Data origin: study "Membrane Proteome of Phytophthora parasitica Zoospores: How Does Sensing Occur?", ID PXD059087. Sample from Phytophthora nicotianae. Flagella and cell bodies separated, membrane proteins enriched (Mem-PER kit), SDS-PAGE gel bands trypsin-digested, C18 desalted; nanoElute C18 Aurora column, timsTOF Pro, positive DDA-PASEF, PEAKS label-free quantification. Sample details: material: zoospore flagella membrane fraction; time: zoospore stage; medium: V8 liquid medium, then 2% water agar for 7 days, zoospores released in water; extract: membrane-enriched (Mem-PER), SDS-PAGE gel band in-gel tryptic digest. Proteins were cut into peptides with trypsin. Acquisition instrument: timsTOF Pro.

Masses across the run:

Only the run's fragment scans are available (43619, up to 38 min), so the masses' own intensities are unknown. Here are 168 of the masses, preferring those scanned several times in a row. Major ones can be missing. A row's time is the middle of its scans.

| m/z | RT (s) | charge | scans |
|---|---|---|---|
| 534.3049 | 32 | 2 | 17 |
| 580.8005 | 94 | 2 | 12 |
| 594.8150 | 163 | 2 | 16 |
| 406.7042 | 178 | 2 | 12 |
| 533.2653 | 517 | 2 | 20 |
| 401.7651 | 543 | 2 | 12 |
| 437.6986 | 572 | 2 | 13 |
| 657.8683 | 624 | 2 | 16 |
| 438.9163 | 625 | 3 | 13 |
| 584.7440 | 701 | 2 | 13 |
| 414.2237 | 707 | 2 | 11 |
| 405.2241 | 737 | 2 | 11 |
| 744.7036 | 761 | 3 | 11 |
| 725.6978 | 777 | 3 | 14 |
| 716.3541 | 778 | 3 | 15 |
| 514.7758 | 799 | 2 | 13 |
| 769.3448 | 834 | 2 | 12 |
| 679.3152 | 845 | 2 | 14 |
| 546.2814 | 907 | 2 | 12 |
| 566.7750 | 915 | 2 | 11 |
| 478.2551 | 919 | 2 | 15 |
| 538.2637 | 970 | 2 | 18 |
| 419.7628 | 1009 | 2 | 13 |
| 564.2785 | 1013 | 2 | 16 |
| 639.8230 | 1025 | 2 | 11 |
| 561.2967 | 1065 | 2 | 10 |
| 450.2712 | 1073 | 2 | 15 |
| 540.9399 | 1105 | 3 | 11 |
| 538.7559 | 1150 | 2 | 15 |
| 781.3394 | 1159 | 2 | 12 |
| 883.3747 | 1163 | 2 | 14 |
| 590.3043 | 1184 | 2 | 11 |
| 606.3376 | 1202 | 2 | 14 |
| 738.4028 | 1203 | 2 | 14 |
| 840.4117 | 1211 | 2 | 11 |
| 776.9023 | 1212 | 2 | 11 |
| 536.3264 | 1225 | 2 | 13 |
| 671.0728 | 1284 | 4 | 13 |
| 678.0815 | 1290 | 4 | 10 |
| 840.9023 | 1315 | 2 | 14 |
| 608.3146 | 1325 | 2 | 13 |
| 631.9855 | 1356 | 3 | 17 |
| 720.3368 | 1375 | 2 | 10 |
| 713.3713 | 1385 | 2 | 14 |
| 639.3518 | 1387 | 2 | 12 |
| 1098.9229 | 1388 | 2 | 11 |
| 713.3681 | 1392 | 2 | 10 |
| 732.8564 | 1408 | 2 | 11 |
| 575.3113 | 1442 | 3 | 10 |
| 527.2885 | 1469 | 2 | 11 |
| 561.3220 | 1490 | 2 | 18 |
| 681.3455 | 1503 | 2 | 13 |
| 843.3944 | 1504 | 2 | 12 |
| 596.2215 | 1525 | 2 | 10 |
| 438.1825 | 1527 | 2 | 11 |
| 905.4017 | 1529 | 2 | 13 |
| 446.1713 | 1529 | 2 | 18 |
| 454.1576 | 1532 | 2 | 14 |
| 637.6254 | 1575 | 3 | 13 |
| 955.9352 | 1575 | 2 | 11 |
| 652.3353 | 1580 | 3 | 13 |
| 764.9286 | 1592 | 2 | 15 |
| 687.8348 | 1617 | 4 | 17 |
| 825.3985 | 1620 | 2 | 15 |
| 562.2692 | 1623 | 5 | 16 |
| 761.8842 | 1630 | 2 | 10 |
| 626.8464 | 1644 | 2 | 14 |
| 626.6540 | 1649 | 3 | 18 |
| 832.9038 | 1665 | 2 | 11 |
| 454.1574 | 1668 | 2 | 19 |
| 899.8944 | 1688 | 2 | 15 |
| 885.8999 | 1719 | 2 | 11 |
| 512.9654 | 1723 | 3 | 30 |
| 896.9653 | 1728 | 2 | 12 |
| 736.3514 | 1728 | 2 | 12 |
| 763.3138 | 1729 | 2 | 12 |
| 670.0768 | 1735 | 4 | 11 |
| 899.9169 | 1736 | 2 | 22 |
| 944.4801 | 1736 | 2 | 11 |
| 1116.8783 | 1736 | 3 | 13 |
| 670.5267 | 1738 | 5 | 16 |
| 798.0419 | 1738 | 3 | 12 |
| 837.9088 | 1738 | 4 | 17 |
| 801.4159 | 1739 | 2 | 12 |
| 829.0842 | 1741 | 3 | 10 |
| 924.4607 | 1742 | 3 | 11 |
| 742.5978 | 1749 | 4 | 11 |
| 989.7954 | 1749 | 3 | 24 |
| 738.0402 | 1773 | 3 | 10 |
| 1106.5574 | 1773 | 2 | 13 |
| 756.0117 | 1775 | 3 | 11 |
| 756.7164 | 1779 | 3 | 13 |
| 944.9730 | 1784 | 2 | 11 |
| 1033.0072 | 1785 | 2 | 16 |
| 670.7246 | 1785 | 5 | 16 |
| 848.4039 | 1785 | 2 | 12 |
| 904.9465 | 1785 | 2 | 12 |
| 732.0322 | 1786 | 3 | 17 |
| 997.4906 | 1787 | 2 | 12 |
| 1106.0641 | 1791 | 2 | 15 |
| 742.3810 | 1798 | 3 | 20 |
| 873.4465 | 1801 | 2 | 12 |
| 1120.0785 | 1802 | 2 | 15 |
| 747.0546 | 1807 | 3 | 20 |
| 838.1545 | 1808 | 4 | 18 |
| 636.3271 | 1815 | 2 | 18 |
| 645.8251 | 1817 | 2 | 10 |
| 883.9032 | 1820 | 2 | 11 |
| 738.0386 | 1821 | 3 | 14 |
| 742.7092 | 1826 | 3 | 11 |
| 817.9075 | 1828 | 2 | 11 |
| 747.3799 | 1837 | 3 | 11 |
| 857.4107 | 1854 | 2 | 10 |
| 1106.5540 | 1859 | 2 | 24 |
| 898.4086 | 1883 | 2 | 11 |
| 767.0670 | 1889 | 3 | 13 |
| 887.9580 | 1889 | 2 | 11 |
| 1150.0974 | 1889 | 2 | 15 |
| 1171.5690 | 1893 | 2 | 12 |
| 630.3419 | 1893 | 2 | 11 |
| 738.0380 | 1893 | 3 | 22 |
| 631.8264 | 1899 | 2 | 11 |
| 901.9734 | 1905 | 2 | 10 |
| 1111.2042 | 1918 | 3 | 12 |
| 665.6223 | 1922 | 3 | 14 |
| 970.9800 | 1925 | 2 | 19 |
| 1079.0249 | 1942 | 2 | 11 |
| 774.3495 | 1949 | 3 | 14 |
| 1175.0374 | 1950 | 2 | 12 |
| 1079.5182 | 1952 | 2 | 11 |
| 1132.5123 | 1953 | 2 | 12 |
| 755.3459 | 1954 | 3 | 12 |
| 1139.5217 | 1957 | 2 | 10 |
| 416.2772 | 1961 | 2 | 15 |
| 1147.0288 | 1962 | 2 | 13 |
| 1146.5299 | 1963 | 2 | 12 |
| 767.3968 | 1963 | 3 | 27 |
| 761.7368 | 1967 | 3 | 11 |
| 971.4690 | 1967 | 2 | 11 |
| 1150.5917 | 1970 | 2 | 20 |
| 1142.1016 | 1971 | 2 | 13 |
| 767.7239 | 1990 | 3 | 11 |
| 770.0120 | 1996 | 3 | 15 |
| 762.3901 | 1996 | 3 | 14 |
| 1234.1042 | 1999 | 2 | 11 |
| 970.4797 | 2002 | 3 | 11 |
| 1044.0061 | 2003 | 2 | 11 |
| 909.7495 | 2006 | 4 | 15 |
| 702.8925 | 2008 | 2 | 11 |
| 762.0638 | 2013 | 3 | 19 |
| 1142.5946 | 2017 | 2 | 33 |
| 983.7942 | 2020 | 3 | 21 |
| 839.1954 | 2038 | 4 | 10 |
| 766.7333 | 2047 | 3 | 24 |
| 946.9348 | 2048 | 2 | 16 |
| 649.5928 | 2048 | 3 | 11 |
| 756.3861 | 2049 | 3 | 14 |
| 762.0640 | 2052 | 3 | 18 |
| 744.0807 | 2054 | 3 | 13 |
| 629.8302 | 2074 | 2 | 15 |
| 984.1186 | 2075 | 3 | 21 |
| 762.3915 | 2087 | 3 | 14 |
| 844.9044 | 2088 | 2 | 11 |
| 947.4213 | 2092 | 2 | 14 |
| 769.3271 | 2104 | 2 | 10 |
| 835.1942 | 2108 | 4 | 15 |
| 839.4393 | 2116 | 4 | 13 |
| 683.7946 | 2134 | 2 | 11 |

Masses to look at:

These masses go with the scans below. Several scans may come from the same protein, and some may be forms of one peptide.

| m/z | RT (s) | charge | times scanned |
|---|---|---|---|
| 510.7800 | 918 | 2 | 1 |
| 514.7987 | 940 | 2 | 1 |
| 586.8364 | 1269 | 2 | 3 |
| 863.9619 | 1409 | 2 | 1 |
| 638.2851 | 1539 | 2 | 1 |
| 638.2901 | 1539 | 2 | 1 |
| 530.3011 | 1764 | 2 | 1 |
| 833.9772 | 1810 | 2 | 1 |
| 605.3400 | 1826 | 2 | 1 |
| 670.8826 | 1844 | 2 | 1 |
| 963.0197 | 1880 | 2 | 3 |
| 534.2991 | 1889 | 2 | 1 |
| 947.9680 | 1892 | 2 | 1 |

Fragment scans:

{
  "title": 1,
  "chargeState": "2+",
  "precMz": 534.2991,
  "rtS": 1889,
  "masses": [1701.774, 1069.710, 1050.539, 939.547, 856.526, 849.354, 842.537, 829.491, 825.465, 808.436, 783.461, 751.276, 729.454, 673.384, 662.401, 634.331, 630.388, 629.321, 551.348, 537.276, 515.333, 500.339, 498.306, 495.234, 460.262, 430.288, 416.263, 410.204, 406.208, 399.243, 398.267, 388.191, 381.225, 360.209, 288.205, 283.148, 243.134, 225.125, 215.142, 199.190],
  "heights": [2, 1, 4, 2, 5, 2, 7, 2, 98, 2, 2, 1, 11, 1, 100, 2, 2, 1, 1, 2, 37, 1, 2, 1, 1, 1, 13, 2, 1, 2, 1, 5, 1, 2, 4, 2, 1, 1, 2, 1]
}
Fragment ions: 288.205 = y2+ +LR | 416.263 = y3+ +Q | 515.333 = y4+ +V | 662.401 = y5+ +F | 825.465 = y6+ +Y | 243.134 = b2+ +EL | 498.306 = y4-NH3+ | 808.436 = y6-NH3+ | 225.125 = b2-H2O+ | 388.191 = b3-H2O+ | 634.331 = b5-H2O+ | 215.142 = a2+
Peptide matches:
1) ELYFVQLR, probability 0.95

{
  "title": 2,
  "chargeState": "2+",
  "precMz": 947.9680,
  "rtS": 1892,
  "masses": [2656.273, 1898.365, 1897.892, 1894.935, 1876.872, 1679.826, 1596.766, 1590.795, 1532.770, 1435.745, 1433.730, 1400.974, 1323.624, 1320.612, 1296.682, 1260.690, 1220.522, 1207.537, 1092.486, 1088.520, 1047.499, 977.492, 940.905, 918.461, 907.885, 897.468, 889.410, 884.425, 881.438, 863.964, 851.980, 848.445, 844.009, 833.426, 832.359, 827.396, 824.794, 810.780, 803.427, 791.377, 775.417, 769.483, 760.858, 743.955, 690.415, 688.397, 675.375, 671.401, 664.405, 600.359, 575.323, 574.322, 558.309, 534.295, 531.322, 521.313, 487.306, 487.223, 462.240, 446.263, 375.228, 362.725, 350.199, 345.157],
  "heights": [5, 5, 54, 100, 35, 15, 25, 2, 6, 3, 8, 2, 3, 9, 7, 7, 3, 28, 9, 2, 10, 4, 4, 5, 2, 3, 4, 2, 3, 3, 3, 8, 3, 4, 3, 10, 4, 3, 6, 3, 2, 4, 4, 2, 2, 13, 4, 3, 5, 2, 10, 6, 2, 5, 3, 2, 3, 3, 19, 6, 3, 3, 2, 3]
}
Fragment ions: 375.228 = y3+ +DIK | 446.263 = y4+ +A | 574.322 = y5+ +Q | 675.375 = y6+ +T | 803.427 = y8+ +GA | 918.461 = y9+ +D | 1047.499 = y10+ +E | 1207.537 = y11+ +C(cam) | 1320.612 = y12+ +L | 1532.770 = y14+ +VL | 1679.826 = y15+ +F | 462.240 = b4+ | 575.323 = b5+ +L | 688.397 = b6+ +L | 848.445 = b7+ +C(cam) | 977.492 = b8+ +E | 1092.486 = b9+ +D | 345.157 = b3-H2O+ | 1894.935 = p+
Peptide matches:
1) NTFVLLC(cam)EDGATQADIK, probability 0.99

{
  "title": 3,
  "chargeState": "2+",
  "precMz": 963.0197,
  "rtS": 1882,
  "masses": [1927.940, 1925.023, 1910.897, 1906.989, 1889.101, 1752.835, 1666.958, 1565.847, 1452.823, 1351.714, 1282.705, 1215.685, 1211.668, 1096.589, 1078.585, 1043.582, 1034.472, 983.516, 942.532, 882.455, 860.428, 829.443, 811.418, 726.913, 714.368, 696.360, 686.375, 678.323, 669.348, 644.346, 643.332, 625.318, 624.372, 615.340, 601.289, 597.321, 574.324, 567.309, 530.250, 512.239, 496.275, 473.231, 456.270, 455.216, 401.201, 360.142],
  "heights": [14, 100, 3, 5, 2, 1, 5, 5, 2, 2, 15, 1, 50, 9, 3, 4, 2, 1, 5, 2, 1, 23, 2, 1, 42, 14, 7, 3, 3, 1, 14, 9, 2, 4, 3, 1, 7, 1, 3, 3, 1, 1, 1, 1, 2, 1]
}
Fragment ions: 574.324 = y6+ | 829.443 = y9+ +PSA | 942.532 = y10+ +L | 1043.582 = y11+ +T | 1211.668 = y13+ +PA | 1282.705 = y14+ +A | 1452.823 = y16+ +GL | 726.913 = y16++ | 1666.958 = y18+ +TL | 360.142 = b3+ +EET | 473.231 = b4+ +L | 530.250 = b5+ +G | 643.332 = b6+ +L | 714.368 = b7+ +A | 811.418 = b8+ +P | 882.455 = b9+ +A | 983.516 = b10+ +T | 1096.589 = b11+ +L | 1351.714 = b14+ +PSA | 597.321 = y13-H2O++ | 455.216 = b4-H2O+ | 512.239 = b5-H2O+ | 625.318 = b6-H2O+ | 696.360 = b7-H2O+ | 1078.585 = b11-H2O+ | 615.340 = a6+ | 686.375 = a7+ | 1925.023 = p+
Peptide matches:
1) EETLGLAPATLPSAPVSGSK, probability 0.99

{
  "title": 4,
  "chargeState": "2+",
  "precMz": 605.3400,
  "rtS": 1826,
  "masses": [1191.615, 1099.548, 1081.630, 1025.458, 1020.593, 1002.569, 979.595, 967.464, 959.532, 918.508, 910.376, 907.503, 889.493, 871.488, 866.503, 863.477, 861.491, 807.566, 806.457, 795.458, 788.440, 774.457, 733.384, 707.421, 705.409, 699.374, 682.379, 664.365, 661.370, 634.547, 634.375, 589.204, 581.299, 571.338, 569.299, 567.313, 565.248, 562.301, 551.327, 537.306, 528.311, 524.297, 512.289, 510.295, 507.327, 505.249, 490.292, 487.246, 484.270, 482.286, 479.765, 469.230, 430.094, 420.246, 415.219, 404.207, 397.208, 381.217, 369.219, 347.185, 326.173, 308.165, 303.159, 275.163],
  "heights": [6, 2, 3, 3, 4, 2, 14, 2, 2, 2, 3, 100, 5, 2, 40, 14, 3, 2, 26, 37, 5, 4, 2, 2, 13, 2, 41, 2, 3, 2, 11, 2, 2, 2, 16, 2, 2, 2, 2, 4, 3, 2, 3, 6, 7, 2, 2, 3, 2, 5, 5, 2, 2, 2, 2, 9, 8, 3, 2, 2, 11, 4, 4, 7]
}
Fragment ions: 381.217 = y3+ +YAK | 569.299 = y5+ +ST | 682.379 = y6+ +L | 795.458 = y7+ +I | 866.503 = y8+ +A | 979.595 = y9+ +L | 490.292 = y9++ | 415.219 = b4+ | 528.311 = b5+ +I | 664.365 = y6-H2O+ | 326.173 = b3-H2O+ | 397.208 = b4-H2O+ | 510.295 = b5-H2O+
Peptide matches:
1) ETLAILSTYAK, probability 0.99

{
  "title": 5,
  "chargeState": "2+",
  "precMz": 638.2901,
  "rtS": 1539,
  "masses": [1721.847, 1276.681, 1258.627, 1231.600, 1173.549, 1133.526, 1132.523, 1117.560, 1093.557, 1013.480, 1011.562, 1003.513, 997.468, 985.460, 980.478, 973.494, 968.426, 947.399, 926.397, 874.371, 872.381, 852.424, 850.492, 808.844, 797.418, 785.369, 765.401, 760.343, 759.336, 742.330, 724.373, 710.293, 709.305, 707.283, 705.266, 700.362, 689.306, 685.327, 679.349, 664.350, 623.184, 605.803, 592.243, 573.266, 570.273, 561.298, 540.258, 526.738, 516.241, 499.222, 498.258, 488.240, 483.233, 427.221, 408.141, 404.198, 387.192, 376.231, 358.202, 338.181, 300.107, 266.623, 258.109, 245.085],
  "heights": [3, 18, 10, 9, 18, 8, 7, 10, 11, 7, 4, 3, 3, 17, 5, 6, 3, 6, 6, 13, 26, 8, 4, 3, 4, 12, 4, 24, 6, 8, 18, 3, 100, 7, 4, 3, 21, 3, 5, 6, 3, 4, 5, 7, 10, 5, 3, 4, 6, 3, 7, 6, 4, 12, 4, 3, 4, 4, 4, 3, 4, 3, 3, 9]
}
Fragment ions: 592.243 = y5+ | 689.306 = y6+ +P | 760.343 = y7+ +A | 387.192 = b4+ | 516.241 = b5+ +E | 785.369 = b8+ +APT | 1013.480 = b10+ +LD | 742.330 = y7-H2O+ | 488.240 = a5+
Peptide matches:
1) SEIGEAPTLDED, probability 0.90

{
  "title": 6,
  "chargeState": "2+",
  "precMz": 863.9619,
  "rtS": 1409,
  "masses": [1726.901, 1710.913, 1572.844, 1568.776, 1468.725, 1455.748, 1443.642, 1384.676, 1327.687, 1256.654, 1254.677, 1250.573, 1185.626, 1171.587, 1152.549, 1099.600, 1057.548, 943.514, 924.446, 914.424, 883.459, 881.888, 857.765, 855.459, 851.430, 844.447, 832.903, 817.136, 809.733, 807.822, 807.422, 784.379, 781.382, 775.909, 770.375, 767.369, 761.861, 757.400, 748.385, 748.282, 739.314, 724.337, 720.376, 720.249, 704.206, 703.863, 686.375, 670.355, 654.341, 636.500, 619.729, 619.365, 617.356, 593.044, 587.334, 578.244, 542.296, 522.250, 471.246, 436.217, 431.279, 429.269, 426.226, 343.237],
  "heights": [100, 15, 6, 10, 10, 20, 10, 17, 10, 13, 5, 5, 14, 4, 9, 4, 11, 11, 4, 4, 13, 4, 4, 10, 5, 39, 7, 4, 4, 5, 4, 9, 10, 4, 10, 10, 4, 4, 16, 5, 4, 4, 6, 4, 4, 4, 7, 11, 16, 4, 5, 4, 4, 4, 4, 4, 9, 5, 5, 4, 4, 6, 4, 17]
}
Fragment ions: 343.237 = y3+ +PVK | 686.375 = y6+ +EDV | 844.447 = y8+ +GT | 943.514 = y9+ +V | 1057.548 = y10+ +N | 1185.626 = y11+ +Q | 1256.654 = y12+ +A | 1327.687 = y13+ +A | 1455.748 = y14+ +Q | 542.296 = b6+ | 670.355 = b7+ +Q | 883.459 = b9+ +NV | 1384.676 = b14+ | 775.909 = y15-H2O++ | 767.369 = b8-NH3+ | 1726.901 = p+
Peptide matches:
1) SALQAAQNVGTEDVPVK, probability 0.99

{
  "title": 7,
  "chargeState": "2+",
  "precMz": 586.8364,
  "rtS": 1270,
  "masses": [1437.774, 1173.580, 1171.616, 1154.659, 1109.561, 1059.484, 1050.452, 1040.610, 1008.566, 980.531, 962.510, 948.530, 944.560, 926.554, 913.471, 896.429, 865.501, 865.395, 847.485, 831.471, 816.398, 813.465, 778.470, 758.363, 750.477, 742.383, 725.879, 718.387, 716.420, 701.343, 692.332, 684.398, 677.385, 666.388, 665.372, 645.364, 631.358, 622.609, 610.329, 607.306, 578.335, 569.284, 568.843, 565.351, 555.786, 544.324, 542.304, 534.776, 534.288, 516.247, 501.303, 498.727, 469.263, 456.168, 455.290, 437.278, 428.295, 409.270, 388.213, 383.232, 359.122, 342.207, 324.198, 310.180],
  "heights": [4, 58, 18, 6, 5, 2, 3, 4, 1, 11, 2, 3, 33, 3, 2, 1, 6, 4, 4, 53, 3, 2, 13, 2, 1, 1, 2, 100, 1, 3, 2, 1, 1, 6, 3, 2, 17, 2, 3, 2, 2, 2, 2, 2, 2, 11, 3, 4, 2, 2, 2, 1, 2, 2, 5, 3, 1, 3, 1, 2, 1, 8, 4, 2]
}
Fragment ions: 544.324 = y5+ | 631.358 = y6+ +S | 718.387 = y7+ +S | 831.471 = y8+ +I | 944.560 = y9+ +L | 342.207 = b3+ +EVL | 455.290 = b4+ +I | 813.465 = y8-H2O+ | 926.554 = y9-H2O+ | 324.198 = b3-H2O+ | 437.278 = b4-H2O+
Peptide matches:
1) EVLISSGVVNR, probability 0.99

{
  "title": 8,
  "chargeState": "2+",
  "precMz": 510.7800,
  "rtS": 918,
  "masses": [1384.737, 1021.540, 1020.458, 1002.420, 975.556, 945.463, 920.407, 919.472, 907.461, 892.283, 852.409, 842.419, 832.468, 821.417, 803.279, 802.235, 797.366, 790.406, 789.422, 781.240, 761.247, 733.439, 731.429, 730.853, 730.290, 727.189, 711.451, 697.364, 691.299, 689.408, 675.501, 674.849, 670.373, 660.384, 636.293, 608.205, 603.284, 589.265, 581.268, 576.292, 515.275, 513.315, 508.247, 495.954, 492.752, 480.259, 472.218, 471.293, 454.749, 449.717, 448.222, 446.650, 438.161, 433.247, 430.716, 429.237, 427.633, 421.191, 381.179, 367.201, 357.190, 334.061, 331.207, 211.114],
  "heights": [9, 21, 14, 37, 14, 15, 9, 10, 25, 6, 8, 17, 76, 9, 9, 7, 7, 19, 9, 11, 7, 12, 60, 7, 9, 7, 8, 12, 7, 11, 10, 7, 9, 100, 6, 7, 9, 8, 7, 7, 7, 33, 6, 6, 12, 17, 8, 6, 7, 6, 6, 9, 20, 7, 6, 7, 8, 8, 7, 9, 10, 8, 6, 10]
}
Fragment ions: 513.315 = y4+ | 660.384 = y5+ +F | 731.429 = y6+ +A | 832.468 = y7+ +T | 508.247 = b5+ | 636.293 = b6+ +Q | 448.222 = int. TAFQ
Peptide matches:
1) TSTAFQPIR, probability 0.99

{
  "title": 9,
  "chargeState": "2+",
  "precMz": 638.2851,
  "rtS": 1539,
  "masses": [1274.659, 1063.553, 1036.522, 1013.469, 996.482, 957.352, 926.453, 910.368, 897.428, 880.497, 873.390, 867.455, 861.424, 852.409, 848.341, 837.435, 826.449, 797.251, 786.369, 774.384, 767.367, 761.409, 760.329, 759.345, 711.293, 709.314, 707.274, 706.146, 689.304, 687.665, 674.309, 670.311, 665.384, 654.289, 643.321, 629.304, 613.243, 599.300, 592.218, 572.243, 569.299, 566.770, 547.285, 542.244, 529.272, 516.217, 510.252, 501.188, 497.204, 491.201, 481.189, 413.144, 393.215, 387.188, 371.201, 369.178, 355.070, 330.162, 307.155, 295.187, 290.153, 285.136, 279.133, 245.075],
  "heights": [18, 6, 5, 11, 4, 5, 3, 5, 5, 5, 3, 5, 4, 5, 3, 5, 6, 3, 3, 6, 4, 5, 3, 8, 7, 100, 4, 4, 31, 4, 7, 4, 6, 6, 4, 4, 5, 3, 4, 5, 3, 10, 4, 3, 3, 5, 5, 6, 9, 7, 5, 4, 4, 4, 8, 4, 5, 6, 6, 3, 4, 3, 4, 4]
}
The same precursor as scan 5 and at about the same time. Recurring here: that scan's b4+, b10+, y6+ and y7+.
Fragment ions: 491.201 = y4+ | 689.304 = y6+ +PT | 760.329 = y7+ +A | 330.162 = b3+ +SEI | 387.188 = b4+ +G | 1013.469 = b10+ | 245.075 = y2-H2O+ | 369.178 = b4-H2O+ | 767.367 = b8-H2O+
Peptide matches:
1) SEIGEAPTLDED, probability 0.99

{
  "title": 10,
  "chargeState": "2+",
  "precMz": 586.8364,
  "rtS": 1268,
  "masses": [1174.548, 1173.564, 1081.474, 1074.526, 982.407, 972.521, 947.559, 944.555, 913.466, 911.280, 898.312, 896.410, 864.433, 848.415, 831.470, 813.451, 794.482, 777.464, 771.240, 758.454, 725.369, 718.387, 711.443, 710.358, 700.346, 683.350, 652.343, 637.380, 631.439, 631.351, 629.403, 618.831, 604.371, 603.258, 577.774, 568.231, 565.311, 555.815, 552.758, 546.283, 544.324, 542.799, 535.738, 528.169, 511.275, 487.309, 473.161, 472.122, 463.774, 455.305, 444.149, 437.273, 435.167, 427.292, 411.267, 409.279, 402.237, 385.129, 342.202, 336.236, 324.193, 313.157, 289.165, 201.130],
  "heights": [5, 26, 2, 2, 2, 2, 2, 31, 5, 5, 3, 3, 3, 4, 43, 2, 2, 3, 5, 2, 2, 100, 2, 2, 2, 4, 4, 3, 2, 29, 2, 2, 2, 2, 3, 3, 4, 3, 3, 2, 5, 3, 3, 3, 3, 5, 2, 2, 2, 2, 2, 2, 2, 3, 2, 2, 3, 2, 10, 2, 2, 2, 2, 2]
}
The same precursor as scan 7 and at about the same time. The peaks in common include that scan's b3+, y5+, y6+, y7+, y8+ and y9+.
Fragment ions: 289.165 = y2+ +NR | 544.324 = y5+ +GVV | 631.351 = y6+ +S | 718.387 = y7+ +S | 831.470 = y8+ +I | 944.555 = y9+ +L | 342.202 = b3+ +EVL | 813.451 = y8-H2O+ | 463.774 = y9-H2O++ | 324.193 = b3-H2O+ | 437.273 = b4-H2O+
Peptide matches:
1) EVLISSGVVNR, probability 0.99

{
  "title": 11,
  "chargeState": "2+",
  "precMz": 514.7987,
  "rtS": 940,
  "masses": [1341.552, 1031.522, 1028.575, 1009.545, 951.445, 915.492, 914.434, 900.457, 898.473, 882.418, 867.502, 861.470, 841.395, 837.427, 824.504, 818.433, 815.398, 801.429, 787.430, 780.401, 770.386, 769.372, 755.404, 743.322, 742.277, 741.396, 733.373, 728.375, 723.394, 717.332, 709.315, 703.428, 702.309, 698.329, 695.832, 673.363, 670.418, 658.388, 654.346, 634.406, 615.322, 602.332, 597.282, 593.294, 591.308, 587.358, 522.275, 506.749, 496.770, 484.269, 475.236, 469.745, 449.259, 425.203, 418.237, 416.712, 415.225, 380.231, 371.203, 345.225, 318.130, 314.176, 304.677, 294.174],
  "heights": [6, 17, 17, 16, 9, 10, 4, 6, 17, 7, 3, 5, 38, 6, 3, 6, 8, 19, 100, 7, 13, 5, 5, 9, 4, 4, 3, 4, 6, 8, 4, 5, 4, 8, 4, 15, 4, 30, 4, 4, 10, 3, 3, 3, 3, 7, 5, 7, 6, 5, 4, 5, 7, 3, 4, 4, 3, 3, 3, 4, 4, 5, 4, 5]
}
Fragment ions: 345.225 = y3+ +AVR | 587.358 = y5+ +IE | 294.174 = y5++ | 658.388 = y6+ +A | 787.430 = y7+ +E | 915.492 = y8+ +Q | 755.404 = b7+ | 898.473 = y8-NH3+ | 425.203 = b4-NH3+ | 837.427 = b8-NH3+ | 1028.575 = p+
Peptide matches:
1) LQEAIEAVR, probability 0.70

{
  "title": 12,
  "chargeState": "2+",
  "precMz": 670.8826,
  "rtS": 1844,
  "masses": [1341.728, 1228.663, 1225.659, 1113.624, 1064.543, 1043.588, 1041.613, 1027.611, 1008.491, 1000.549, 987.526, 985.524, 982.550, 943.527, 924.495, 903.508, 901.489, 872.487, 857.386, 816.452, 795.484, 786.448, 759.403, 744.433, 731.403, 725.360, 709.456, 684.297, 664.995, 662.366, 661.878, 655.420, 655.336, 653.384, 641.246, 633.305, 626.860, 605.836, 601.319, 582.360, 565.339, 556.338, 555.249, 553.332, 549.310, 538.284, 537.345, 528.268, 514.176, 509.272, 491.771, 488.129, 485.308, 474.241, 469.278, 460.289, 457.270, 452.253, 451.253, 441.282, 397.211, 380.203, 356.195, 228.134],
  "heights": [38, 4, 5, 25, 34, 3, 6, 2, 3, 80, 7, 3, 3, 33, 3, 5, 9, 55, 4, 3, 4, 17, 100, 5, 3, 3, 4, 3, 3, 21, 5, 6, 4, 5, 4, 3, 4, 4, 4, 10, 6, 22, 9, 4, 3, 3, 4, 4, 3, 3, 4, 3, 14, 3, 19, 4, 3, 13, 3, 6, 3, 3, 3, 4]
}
Fragment ions: 460.289 = y4+ | 759.403 = y7+ +SPD | 380.203 = y7++ | 872.487 = y8+ +L | 943.527 = y9+ +A | 1000.549 = y10+ +G | 1113.624 = y11+ +I | 228.134 = b2+ +LN | 469.278 = b5+ +IGA | 582.360 = b6+ +L | 655.336 = y6-NH3+ | 982.550 = y10-H2O+ | 491.771 = y10-H2O++ | 605.836 = y12-NH3++ | 452.253 = b5-NH3+ | 565.339 = b6-NH3+ | 441.282 = a5+ | 661.878 = p-H2O++ | 662.366 = p-NH3++ | 356.195 = int. NIGA
Peptide matches:
1) LNIGALSPDVVSR, probability 0.99

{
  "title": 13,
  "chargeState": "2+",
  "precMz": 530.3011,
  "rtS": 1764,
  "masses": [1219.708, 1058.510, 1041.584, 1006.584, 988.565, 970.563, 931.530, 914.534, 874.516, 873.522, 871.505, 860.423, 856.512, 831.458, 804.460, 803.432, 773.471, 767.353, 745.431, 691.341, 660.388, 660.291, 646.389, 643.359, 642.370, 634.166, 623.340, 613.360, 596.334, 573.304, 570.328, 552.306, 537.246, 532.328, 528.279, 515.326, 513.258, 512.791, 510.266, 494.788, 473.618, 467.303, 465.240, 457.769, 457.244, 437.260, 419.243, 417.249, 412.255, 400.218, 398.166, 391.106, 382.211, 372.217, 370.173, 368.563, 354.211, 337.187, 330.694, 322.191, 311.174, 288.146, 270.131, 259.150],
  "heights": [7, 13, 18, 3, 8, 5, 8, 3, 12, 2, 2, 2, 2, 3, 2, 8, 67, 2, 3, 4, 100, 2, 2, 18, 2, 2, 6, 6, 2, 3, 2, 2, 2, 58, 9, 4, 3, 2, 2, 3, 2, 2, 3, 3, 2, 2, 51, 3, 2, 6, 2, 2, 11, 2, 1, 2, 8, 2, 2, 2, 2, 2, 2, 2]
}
Fragment ions: 322.191 = y2+ +FR | 419.243 = y3+ +P | 532.328 = y4+ +L | 660.388 = y5+ +Q | 330.694 = y5++ | 773.471 = y6+ +L | 874.516 = y7+ +T | 931.530 = y8+ +G | 988.565 = y9+ +G | 494.788 = y9++ | 400.218 = b5+ | 528.279 = b6+ +Q | 643.359 = y5-NH3+ | 856.512 = y7-H2O+ | 457.769 = y8-NH3++ | 970.563 = y9-H2O+ | 382.211 = b5-H2O+ | 510.266 = b6-H2O+ | 623.340 = b7-H2O+
Peptide matches:
1) AGGTLQLPFR, probability 0.99

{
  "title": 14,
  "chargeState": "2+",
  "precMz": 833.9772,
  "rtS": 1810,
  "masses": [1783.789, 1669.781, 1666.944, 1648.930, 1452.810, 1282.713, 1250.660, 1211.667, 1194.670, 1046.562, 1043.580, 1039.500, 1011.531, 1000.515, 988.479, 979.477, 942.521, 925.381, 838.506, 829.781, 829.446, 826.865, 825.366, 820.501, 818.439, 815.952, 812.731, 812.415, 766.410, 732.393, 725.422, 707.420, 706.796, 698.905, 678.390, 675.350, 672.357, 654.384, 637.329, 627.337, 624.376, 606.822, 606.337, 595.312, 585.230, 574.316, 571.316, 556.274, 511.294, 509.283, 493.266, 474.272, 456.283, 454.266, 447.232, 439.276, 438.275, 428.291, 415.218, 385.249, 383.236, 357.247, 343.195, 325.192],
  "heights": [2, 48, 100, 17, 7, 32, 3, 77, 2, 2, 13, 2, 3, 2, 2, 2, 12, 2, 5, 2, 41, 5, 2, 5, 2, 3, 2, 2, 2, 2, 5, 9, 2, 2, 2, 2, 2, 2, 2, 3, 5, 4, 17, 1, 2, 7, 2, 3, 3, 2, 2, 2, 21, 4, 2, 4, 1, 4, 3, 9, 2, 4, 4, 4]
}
Relative to scan 3, the neutral mass is about 258.08 Da lighter. Recurring here: that scan's y6+, y9+, y10+, y11+, y13+, y14+ and y16+. Moved by the same mass: that scan's b6+ to 385.249 (b4+ here), b7+ to 456.283 (b5+ here), b9+ to 624.376 (b7+ here), b10+ to 725.422 (b8+ here), b11+ to 838.506 (b9+ here).
Fragment ions: 574.316 = y6+ | 732.393 = y8+ +SA | 829.446 = y9+ +P | 415.218 = y9++ | 942.521 = y10+ +L | 1043.580 = y11+ +T | 1211.667 = y13+ +PA | 606.337 = y13++ | 1282.713 = y14+ +A | 1452.810 = y16+ +GL | 385.249 = b4+ | 456.283 = b5+ +A | 624.376 = b7+ +PA | 725.422 = b8+ +T | 838.506 = b9+ +L | 627.337 = y7-H2O+ | 812.415 = y9-NH3+ | 438.275 = b5-H2O+ | 707.420 = b8-H2O+ | 820.501 = b9-H2O+ | 428.291 = a5+ | 1666.944 = p+
Peptide matches:
1) TLGLAPATLPSAPVSGSK, probability 0.90

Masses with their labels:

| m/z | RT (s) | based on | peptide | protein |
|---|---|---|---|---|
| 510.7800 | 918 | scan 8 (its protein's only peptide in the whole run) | TSTAFQPIR | Leishmanolysin peptidase (A0A0W8DXU4) (rests on one peptide) |
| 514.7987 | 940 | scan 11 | LQEAIEAVR (uncertain) | Eukaryotic translation initiation factor 2 subunit alpha (W2NX43), if the peptide is right |
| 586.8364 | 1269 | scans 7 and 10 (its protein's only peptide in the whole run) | EVLISSGVVNR | Intraflagellar transport protein 52 (W2GHQ0) (rests on one peptide) |
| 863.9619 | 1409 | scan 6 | SALQAAQNVGTEDVPVK | Eukaryotic translation initiation factor 2 subunit alpha (W2NX43) |
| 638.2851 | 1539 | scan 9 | SEIGEAPTLDED | Uncharacterized protein (W2NPW0) |
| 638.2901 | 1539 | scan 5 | SEIGEAPTLDED | Uncharacterized protein (W2NPW0) |
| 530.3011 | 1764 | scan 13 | AGGTLQLPFR | CRAL-TRIO domain-containing protein (W2I8B2) |
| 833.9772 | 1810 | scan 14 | TLGLAPATLPSAPVSGSK | Uncharacterized protein (W2NPW0) |
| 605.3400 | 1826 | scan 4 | ETLAILSTYAK | Protein transport protein SEC31 (W2L1E7) |
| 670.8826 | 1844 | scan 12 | LNIGALSPDVVSR | Protein transport protein SEC31 (W2L1E7) |
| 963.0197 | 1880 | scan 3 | EETLGLAPATLPSAPVSGSK | Uncharacterized protein (W2NPW0) |
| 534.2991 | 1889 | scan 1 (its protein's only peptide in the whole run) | ELYFVQLR | Uncharacterized protein (W2LPV4) (rests on one peptide) |
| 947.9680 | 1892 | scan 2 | NTFVLLC(cam)EDGATQADIK | CRAL-TRIO domain-containing protein (W2I8B2) |

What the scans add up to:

- Scans 2 and 13: 2 peptides of CRAL-TRIO domain-containing protein (L916_16538, W2I8B2). These scans cover residues 503-529 of its 630 residues.
- Scans 3, 5, 9 and 14: 3 peptides of Uncharacterized protein (L914_05433, W2NPW0). These scans cover residues 41-60 and 75-86 of its 86 residues.
- Scans 4 and 12: 2 peptides of Protein transport protein SEC31 (L917_10854, W2L1E7). These scans cover residues 677-687 and 1193-1205 of its 1255 residues.